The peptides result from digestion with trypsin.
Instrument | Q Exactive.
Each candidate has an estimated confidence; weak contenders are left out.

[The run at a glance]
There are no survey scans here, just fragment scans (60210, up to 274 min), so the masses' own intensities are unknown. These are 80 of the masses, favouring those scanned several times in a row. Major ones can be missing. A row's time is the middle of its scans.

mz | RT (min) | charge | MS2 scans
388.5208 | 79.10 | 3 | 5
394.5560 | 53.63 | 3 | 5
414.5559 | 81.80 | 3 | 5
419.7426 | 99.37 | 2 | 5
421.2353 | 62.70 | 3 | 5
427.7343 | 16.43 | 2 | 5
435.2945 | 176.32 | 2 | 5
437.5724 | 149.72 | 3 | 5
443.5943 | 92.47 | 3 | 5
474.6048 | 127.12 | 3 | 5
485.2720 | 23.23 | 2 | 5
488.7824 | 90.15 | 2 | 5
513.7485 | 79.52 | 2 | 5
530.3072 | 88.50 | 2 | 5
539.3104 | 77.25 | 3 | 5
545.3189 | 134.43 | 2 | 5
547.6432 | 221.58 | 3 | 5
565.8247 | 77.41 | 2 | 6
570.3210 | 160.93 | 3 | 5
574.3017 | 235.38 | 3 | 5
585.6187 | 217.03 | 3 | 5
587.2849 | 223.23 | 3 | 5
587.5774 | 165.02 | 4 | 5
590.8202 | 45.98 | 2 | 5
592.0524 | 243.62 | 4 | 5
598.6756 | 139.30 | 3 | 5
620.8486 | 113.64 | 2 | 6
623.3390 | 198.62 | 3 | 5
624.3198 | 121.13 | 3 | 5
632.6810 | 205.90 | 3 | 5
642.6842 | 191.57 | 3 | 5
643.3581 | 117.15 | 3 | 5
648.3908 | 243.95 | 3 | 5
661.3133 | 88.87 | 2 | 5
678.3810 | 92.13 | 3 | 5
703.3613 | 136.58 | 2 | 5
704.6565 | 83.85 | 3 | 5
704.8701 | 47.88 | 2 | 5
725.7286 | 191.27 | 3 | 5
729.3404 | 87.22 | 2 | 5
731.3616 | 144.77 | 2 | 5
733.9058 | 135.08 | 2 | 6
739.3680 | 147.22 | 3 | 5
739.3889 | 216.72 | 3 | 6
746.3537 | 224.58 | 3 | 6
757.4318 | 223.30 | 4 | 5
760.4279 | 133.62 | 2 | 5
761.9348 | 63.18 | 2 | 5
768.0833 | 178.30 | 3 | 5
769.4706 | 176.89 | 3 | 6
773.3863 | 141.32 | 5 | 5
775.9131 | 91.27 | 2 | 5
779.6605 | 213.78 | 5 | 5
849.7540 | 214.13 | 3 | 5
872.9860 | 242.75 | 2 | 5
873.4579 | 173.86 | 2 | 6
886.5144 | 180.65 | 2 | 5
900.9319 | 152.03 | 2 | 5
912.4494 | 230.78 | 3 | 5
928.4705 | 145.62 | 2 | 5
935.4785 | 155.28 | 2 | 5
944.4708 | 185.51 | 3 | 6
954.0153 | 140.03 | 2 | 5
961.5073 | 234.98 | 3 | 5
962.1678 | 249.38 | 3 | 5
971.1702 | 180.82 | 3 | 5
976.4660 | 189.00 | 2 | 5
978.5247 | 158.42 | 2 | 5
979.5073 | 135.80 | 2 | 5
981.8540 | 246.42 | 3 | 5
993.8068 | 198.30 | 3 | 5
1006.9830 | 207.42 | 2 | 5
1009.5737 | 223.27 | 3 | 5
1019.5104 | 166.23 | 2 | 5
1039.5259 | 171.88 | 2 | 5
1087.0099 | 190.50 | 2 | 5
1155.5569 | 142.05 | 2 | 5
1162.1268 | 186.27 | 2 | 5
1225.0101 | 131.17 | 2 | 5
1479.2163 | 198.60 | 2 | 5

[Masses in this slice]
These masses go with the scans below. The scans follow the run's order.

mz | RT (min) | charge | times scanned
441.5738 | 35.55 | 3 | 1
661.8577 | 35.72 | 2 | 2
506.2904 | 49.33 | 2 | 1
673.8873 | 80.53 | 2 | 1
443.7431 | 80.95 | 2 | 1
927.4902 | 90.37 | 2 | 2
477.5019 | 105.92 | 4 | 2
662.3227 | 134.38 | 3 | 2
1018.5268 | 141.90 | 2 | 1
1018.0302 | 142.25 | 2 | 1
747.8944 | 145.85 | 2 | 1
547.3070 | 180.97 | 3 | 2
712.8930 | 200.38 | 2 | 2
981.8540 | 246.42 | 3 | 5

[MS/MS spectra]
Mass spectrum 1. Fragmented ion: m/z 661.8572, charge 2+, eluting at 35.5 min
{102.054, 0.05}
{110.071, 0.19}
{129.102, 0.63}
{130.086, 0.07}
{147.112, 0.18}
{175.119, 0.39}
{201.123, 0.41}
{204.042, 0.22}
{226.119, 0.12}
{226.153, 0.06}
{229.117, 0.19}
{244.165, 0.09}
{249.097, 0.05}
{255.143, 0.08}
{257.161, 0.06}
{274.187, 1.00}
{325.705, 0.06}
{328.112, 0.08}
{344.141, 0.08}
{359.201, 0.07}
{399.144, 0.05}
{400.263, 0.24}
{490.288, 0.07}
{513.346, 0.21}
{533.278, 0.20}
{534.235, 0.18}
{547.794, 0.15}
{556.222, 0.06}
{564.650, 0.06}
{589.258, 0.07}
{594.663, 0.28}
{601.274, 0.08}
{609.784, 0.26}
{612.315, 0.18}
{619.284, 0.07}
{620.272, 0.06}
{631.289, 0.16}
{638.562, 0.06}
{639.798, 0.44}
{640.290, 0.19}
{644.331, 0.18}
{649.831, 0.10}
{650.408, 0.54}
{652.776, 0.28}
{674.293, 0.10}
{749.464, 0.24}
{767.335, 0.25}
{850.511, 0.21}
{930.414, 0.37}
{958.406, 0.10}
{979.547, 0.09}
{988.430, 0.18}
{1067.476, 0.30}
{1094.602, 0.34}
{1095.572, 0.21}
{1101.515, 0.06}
Annotation: y1 +K (147.112); y2 +P (244.165); y3 +R (400.263); y4 +I (513.346); y5 +H (650.408); y5 2+ (325.705); y6 +V (749.464); y7 +T (850.511); y8 +E (979.547); y8 2+ (490.288); y9 +D (1094.602); y9 2+ (547.794); y10 2+ +E (612.315); b2 +VE (229.117); b3 +D (344.141); y1-H2O (129.102); y1-NH3 (130.086); y2-H2O (226.153); b5-H2O (556.222); a2 (201.123); immonium E (102.054); immonium H (110.071)
Sequences that fit: {"VEDETVHIRPK": "99%"}

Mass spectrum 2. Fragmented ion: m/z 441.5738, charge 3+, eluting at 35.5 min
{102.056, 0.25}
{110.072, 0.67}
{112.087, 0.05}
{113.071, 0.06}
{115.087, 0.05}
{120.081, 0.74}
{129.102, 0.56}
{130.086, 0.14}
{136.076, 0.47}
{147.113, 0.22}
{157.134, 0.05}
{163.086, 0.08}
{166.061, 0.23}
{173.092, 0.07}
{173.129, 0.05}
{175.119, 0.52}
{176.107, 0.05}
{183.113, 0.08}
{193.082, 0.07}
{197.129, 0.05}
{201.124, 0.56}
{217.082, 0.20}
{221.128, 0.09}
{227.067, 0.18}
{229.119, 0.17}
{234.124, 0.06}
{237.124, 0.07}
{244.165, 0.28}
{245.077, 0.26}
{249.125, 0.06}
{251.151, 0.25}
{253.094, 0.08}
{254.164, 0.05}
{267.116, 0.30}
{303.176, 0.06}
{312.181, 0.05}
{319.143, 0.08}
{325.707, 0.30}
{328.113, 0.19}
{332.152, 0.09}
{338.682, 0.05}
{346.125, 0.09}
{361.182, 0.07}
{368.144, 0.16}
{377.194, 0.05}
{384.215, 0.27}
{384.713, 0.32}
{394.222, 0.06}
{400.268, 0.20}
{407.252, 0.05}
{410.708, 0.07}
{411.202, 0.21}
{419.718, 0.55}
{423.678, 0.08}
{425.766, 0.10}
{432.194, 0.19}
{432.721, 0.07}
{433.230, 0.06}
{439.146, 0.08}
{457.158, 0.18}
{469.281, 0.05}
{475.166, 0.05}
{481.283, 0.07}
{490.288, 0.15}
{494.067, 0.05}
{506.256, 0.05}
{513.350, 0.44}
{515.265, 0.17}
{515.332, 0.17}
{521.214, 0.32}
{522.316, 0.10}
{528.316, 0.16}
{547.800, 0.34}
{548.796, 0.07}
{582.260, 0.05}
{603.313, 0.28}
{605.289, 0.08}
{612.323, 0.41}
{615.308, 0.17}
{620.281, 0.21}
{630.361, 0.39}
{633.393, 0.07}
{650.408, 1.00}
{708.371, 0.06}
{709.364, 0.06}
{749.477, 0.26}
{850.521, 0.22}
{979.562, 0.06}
The same neutral mass as scan 1, in a different charge state and at about the same time. Shared peaks include that scan's y5, y5 2+, y6, y7, y8, y8 2+, y9 2+ and y10 2+.
Annotation: y1 +K (147.113); y2 +P (244.165); y3 +R (400.268); y4 +I (513.350); y5 +H (650.408); y5 2+ (325.707); y6 +V (749.477); y7 +T (850.521); y7 2+ (425.766); y8 +E (979.562); y8 2+ (490.288); y9 2+ +D (547.800); y10 2+ +E (612.323); b2 +VE (229.119); y1-H2O (129.102); y1-NH3 (130.086); y8-H2O 2+ (481.283); y10-H2O 2+ (603.313); a2 (201.124); internal DET-H2O (328.113); internal DET (346.125); internal HIR (407.252); internal EDET (475.166); immonium E (102.056); immonium H (110.072); immonium R-NH3 (112.087)
Sequences that fit: {"VEDETVHIRPK": "99%"}

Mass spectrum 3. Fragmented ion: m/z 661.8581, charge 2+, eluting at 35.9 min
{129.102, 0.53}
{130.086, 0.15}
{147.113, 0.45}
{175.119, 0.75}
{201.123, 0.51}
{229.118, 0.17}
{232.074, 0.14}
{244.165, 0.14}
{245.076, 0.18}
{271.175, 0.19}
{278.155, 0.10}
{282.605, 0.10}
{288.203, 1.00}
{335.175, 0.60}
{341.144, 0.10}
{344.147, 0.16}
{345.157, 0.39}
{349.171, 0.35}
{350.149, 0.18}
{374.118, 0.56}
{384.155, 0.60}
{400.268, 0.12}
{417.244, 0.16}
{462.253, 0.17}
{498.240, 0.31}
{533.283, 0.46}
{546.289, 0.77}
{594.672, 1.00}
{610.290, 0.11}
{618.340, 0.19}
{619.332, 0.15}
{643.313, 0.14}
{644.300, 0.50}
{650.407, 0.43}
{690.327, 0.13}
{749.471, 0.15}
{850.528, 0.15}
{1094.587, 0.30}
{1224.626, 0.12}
The same precursor as scan 1 and at about the same time. The peaks in common include scan 1's b3, y1, y2, y3, y5, y6, y7 and y9.
Annotation: y1 +K (147.113); y2 +P (244.165); y3 +R (400.268); y5 +HI (650.407); y6 +V (749.471); y7 +T (850.528); y9 +DE (1094.587); b2 +VE (229.118); b3 +D (344.147); y1-H2O (129.102); y1-NH3 (130.086); a2 (201.123); internal EDE (374.118)
Sequences that fit: {"VEDETVHIRPK": "99%"}

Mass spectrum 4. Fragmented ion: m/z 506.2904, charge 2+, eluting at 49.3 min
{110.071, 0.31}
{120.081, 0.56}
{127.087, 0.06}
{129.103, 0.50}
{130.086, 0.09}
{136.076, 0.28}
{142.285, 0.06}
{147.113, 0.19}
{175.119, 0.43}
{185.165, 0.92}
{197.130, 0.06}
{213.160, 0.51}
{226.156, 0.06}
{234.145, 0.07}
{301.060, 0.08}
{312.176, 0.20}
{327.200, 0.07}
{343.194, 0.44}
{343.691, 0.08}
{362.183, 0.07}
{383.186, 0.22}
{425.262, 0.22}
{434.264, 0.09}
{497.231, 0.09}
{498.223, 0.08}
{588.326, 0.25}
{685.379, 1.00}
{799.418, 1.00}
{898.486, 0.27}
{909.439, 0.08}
Annotation: y1 +R (175.119); y2 +H (312.176); y3 +I (425.262); y4 +Y (588.326); y5 +P (685.379); y5 2+ (343.194); y6 +N (799.418); y7 +V (898.486); b2 +IV (213.160); b3 +N (327.200); a2 (185.165); immonium H (110.071); immonium Y (136.076)
Sequences that fit: {"IVNPYIHR": "99%"}

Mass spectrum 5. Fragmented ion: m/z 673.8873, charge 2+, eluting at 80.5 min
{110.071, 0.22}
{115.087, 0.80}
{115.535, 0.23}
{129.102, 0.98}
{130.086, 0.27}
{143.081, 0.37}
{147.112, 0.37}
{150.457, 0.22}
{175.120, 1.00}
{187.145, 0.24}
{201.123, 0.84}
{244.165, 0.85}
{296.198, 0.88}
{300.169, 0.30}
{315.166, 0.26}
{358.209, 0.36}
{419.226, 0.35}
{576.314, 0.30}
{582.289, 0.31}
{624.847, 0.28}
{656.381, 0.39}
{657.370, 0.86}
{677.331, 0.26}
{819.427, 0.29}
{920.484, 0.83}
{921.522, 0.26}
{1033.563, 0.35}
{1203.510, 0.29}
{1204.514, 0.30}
Annotation: y1 +K (147.112); y2 +P (244.165); y5 +FGQ (576.314); y8 +TDK (920.484); y9 +L (1033.563); b2 +VT (201.123); y1-H2O (129.102); y1-NH3 (130.086); b3-H2O (296.198)
Sequences that fit: {"VTILTDKFGQPK": "99%"}

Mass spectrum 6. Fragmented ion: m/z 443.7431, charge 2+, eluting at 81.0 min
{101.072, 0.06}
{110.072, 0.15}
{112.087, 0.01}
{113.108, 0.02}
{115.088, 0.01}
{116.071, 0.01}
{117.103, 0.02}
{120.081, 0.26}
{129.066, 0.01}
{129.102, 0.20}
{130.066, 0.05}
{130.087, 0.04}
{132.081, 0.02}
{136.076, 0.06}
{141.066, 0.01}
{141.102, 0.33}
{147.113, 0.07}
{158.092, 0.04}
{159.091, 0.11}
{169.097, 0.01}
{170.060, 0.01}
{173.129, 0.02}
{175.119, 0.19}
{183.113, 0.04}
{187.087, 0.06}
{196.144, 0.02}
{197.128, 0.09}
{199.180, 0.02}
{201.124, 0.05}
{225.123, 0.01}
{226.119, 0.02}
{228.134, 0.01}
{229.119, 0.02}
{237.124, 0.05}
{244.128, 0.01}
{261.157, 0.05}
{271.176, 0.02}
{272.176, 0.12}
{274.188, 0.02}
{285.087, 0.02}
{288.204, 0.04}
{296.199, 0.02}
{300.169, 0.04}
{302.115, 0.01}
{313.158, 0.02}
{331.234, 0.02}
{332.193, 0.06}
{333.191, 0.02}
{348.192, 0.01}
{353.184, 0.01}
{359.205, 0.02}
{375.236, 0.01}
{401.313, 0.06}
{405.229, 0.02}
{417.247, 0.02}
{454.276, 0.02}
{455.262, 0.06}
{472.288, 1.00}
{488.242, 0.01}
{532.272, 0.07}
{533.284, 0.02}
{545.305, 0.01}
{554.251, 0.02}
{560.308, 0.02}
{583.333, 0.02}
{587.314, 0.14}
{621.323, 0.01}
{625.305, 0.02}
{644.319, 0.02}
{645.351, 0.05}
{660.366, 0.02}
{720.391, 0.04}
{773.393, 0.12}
Annotation: y1 +R (175.119); y2 +L (288.204); y3 +S (375.236); y4 +P (472.288); y5 +D (587.314); y6 +W (773.393); b2 +IW (300.169); y1-NH3 (158.092); y2-NH3 (271.176); y4-H2O (454.276); y4-NH3 (455.262); y4-NH3 2+ (228.134); a2 (272.176); internal SL-CO (173.129); internal SL-H2O (183.113); internal SL (201.124); internal WD (302.115); immonium R-NH3 (112.087); immonium W (159.091)
Sequences that fit: {"IWDPSLR": "99%"}

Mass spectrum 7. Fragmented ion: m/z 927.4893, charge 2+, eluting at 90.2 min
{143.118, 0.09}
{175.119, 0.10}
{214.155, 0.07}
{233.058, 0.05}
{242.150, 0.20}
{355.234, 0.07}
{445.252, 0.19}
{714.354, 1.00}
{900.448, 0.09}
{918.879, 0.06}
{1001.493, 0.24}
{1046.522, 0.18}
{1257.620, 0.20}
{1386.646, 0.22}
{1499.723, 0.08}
Annotation: y1 +R (175.119); y4 +AAQ (445.252); y7 +PGD (714.354); y9 +SV (900.448); y10 +T (1001.493); y12 +QQ (1257.620); y13 +E (1386.646); y14 +L (1499.723); b2 +QI (242.150); b3 +L (355.234); a2 (214.155)
Sequences that fit: {"QILLEQQTSVPGDAAQR": "99%"}

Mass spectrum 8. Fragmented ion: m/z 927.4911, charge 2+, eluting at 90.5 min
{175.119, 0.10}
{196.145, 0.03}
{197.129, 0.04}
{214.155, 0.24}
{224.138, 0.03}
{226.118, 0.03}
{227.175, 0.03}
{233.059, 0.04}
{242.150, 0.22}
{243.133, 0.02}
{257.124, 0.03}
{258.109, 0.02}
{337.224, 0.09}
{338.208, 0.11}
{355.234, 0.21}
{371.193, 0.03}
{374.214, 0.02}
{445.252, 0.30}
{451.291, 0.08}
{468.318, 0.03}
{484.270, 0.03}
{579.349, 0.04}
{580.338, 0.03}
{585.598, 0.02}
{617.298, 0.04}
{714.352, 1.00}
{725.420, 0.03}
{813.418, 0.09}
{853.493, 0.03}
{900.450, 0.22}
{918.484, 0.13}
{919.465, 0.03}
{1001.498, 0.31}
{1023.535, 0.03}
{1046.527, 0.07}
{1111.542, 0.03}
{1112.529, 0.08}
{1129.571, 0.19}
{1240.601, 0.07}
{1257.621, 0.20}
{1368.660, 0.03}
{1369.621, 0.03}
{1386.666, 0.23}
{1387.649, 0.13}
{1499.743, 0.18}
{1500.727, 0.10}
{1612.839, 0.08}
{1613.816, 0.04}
The same precursor as scan 7 and at about the same time. Recurring here: that scan's y1, y4, y7, y9, y10, y12, y13 and y14.
Annotation: y1 +R (175.119); y3 +AQ (374.214); y4 +A (445.252); y6 +GD (617.298); y7 +P (714.352); y8 +V (813.418); y9 +S (900.450); y10 +T (1001.498); y11 +Q (1129.571); y12 +Q (1257.621); y13 +E (1386.666); y14 +L (1499.743); y15 +L (1612.839); b2 +QI (242.150); b3 +L (355.234); b4 +L (468.318); b6 +EQ (725.420); y11-H2O (1111.542); y11-NH3 (1112.529); y12-NH3 (1240.601); y13-H2O (1368.660); y13-NH3 (1369.621); b2-H2O (224.138); b3-H2O (337.224); b3-NH3 (338.208); b4-NH3 (451.291); b5-H2O (579.349); b5-NH3 (580.338); b9-H2O (1023.535); a2 (214.155); p-H2O 2+ (918.484); internal VP (197.129); internal IL (227.175); internal LE (243.133); internal QQ (257.124); internal EQ (258.109); internal LEQ (371.193)
Sequences that fit: {"QILLEQQTSVPGDAAQR": "99%"}

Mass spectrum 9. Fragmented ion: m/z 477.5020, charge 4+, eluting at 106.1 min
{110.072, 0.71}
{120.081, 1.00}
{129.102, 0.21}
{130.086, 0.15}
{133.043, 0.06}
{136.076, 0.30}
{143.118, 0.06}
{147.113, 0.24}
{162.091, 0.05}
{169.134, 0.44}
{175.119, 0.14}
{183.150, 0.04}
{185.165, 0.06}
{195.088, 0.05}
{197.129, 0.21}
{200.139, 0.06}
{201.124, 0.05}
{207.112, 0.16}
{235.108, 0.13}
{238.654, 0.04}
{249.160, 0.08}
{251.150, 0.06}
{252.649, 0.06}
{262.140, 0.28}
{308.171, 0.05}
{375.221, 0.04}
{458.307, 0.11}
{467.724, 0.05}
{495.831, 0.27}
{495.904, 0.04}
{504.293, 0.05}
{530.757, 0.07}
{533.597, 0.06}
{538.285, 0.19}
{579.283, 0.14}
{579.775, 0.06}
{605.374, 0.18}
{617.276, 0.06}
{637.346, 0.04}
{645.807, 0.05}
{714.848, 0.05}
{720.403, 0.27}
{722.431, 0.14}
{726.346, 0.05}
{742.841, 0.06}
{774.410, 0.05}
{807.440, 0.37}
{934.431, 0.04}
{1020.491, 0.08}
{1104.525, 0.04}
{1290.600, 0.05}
Annotation: y1 +K (147.113); y2 +D (262.140); y3 +I (375.221); y4 +Y (538.285); y5 +V (637.346); y6 +H (774.410); y7 +C(cam) (934.431); y7 2+ (467.724); y9 +GI (1104.525); y11 +AD (1290.600); y11 2+ (645.807); y13 2+ +GH (742.841); y1-H2O (129.102); y1-NH3 (130.086); a2 (183.150); internal LGH (308.171); internal PVLGH (504.293); immonium H (110.072); immonium C(cam) (133.043); immonium Y (136.076)
Sequences that fit: {"IPVLGHADGIC(cam)HVYIDK": "99%"}

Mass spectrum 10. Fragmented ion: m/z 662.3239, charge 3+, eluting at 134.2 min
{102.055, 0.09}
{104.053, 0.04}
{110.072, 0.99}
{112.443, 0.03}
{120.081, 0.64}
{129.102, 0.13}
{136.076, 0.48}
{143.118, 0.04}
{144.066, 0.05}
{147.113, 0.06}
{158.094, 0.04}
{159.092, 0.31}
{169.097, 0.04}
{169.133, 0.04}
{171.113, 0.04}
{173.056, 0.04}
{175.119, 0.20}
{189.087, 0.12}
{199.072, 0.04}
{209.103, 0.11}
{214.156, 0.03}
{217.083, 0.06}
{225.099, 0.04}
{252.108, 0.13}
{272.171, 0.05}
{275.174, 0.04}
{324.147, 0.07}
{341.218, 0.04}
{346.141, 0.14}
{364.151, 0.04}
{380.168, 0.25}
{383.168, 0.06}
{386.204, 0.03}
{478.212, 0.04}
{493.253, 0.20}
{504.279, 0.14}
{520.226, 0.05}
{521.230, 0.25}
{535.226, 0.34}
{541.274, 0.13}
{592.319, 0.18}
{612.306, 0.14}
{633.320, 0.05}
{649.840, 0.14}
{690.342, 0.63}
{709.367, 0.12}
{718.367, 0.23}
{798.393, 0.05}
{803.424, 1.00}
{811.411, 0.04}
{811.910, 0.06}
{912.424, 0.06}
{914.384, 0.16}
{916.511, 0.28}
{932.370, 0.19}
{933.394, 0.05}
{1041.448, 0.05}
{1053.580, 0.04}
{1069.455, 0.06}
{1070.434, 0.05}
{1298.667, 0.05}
Annotation: y1 +R (175.119); y4 +SLE (504.279); y5 +E (633.320); y6 +G (690.342); y7 +L (803.424); y8 +I (916.511); y9 +H (1053.580); y12 +SSA (1298.667); y12 2+ (649.840); y13 2+ +H (718.367); y14 2+ +W (811.411); y14 3+ (541.274); b2 +DT (217.083); b3 +F (364.151); b9 (1069.455); b9 2+ (535.226); y1-NH3 (158.094); y13-H2O 2+ (709.367); b2-H2O (199.072); b3-H2O (346.141); b8-H2O (914.384); a2 (189.087); a9 (1041.448); internal LG-CO (143.118); internal LG (171.113); internal AH (209.103); internal HS (225.099); internal WH (324.147); internal HSSA (383.168); immonium E (102.055); immonium H (110.072); immonium F (120.081); immonium W (159.092); y14 2+ M+1 (811.910)
Sequences that fit: {"DTFWHSSAHILGESLER": "99%"}

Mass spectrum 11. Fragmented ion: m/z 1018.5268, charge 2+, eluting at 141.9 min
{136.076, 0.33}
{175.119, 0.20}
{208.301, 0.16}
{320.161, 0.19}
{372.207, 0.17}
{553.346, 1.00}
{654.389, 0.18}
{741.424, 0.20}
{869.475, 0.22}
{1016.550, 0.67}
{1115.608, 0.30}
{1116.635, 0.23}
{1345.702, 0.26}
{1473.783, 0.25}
Annotation: y1 +R (175.119); y5 (553.346); y6 +T (654.389); y7 +S (741.424); y8 +Q (869.475); y9 +F (1016.550); y10 +V (1115.608); y12 +TE (1345.702); y13 +Q (1473.783); b3 +VGY (320.161); immonium Y (136.076)
Sequences that fit: {"VGYLEQTEVFQSTPPALR with an M+1 precursor": "99%"}

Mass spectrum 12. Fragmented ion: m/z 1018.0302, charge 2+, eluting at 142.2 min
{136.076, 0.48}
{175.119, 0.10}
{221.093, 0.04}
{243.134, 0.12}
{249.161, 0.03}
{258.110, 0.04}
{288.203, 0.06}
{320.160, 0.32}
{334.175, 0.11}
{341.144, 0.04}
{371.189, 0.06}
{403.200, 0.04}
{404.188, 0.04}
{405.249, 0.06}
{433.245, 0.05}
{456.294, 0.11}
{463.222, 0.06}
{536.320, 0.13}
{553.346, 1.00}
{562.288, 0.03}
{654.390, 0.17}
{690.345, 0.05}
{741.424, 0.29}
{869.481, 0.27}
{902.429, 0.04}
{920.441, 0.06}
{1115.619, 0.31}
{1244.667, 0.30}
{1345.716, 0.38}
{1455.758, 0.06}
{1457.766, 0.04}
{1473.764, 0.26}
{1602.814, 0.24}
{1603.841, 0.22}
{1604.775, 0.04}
Annotation: y1 +R (175.119); y2 +L (288.203); y4 +PA (456.294); y5 +P (553.346); y6 +T (654.390); y7 +S (741.424); y8 +Q (869.481); y10 +VF (1115.619); y11 +E (1244.667); y12 +T (1345.716); y13 +Q (1473.764); y14 +E (1602.814); b3 +VGY (320.160); b4 +L (433.245); b5 +E (562.288); b6 +Q (690.345); b8 +TE (920.441); y5-NH3 (536.320); y13-H2O (1455.758); b8-H2O (902.429); a4 (405.249); internal GY (221.093); internal LE (243.134); internal EQ (258.110); internal GYL (334.175); internal LEQ (371.189); internal GYLE (463.222); immonium Y (136.076)
Sequences that fit: {"VGYLEQTEVFQSTPPALR": "99%"}

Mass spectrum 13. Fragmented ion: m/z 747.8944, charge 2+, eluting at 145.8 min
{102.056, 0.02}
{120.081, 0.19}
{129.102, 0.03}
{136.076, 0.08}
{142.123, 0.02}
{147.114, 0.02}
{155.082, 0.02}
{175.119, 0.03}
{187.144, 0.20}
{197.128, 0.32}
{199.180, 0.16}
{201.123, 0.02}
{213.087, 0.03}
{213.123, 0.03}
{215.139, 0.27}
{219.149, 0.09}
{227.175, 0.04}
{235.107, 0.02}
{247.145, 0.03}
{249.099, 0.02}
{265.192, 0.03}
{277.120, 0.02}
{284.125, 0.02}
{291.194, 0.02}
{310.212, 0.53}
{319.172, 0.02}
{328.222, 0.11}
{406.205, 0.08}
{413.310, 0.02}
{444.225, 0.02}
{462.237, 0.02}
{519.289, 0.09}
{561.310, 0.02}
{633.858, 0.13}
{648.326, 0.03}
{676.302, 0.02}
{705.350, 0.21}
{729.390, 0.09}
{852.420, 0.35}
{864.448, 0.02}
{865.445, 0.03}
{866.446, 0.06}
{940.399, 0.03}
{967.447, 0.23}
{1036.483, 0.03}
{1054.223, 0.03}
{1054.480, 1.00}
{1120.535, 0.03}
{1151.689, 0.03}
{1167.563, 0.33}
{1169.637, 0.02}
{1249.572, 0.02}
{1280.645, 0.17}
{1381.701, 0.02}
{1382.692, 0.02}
Annotation: y1 +R (175.119); y3 +GS (319.172); y4 +S (406.205); y5 +I (519.289); y6 +E (648.326); y7 +G (705.350); y8 +F (852.420); y9 +D (967.447); y10 +S (1054.480); y11 +I (1167.563); y12 +L (1280.645); y13 +T (1381.701); b2 +IT (215.139); b3 +L (328.222); b2-H2O (197.128); b3-H2O (310.212); a2 (187.144); internal LI-CO (199.180); internal IS (201.123); internal LI (227.175); immonium E (102.056); immonium F (120.081)
Sequences that fit: {"ITLISDFGEISGSR": "99%"}

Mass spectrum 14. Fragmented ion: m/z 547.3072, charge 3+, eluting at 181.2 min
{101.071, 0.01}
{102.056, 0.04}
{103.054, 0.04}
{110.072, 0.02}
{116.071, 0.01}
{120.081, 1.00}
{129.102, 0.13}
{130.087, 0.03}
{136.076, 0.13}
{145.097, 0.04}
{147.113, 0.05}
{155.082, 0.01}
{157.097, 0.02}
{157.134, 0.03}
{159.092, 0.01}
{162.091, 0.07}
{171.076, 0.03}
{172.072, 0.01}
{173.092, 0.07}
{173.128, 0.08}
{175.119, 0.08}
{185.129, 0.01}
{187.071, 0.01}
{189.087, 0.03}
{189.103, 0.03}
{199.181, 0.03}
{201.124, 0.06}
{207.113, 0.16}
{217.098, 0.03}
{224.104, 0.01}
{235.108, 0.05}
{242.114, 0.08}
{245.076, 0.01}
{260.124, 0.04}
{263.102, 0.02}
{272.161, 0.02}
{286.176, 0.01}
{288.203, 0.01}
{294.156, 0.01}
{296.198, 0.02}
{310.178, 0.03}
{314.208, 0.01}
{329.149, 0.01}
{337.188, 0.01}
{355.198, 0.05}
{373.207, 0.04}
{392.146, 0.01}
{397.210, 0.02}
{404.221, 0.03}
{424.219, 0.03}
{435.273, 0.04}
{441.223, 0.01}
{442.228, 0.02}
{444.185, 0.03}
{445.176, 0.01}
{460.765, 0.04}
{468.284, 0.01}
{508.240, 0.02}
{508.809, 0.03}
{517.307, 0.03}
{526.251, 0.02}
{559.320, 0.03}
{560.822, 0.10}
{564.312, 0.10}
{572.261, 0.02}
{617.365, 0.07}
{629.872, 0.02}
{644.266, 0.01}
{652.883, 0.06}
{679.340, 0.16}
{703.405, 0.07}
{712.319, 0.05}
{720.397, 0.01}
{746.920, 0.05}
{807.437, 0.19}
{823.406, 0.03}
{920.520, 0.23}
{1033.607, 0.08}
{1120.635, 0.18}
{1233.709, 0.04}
Annotation: y1 +R (175.119); y2 +L (288.203); y3 +F (435.273); y4 +E (564.312); y5 +D (679.340); y6 +K (807.437); y6 2+ (404.221); y7 +L (920.520); y7 2+ (460.765); y8 +I (1033.607); y8 2+ (517.307); y9 +S (1120.635); y9 2+ (560.822); y10 +L (1233.709); y10 2+ (617.365); y11 2+ +A (652.883); y12 2+ +T (703.405); y13 2+ +S (746.920); b2 +FS (235.108); b7 (720.397); b2-H2O (217.098); a2 (207.113); internal TA-CO (145.097); internal TA-H2O (155.082); internal AL-CO (157.134); internal ST-H2O (171.076); internal TA (173.092); internal LS-CO (173.128); internal AL (185.129); internal ST (189.087); internal LS (201.124); internal STA-H2O (242.114); internal DE (245.076); internal STA (260.124); internal ALS (272.161); internal TAL (286.176); internal LSI-H2O (296.198); internal LSI (314.208); internal STAL (373.207); internal DEF (392.146); immonium E (102.056); immonium F (120.081)
Sequences that fit: {"FSTALSILKDEFLR": "99%"}

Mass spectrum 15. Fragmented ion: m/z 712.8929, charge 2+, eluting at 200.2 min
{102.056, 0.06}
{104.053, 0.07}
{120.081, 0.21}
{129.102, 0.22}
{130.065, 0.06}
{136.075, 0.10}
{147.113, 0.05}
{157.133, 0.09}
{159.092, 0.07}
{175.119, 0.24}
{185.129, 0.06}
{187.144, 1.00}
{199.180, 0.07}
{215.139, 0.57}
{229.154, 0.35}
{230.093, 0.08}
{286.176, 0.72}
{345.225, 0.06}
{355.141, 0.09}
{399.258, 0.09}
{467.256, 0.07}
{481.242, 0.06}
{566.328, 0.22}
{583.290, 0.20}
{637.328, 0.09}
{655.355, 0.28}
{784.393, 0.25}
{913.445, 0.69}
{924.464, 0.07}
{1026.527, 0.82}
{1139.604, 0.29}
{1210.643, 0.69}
Annotation: no ion series assigned
Sequences that fit: no confident match

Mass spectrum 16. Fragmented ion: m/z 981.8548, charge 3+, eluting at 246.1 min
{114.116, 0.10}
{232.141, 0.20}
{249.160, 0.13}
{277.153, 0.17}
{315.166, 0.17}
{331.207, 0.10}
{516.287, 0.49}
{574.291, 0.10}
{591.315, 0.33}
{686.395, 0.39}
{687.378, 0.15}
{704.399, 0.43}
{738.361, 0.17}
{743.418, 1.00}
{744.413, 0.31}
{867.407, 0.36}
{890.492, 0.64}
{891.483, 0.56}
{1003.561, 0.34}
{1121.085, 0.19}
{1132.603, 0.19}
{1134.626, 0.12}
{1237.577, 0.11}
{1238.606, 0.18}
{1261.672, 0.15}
Annotation: y2 +GR (232.141); y3 +V (331.207); y5 +GQ (516.287); y7 +GI (686.395); y8 +G (743.418); y9 +F (890.492); y10 +L (1003.561); y11 +E (1132.603); y13 2+ +LQ (687.378); b2 +IY (277.153); b5 +ISN (591.315); b6 +L (704.399); b5-NH3 (574.291); a2 (249.160); internal ISN (315.166)
Sequences that fit: {"IYISNLPPDVTVEELQELFGGIGQVGR": "90%"}

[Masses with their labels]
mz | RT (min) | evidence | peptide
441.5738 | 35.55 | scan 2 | VEDETVHIRPK
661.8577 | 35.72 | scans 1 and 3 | VEDETVHIRPK
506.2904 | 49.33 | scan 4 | IVNPYIHR
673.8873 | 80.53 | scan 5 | VTILTDKFGQPK
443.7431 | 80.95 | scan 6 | IWDPSLR
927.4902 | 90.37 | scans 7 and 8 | QILLEQQTSVPGDAAQR
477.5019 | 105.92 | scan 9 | IPVLGHADGIC(cam)HVYIDK
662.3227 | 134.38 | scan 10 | DTFWHSSAHILGESLER
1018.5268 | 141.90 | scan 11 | VGYLEQTEVFQSTPPALR with an M+1 precursor
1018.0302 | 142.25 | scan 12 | VGYLEQTEVFQSTPPALR
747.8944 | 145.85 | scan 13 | ITLISDFGEISGSR
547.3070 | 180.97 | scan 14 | FSTALSILKDEFLR
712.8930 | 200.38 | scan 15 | no label
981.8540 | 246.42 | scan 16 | IYISNLPPDVTVEELQELFGGIGQVGR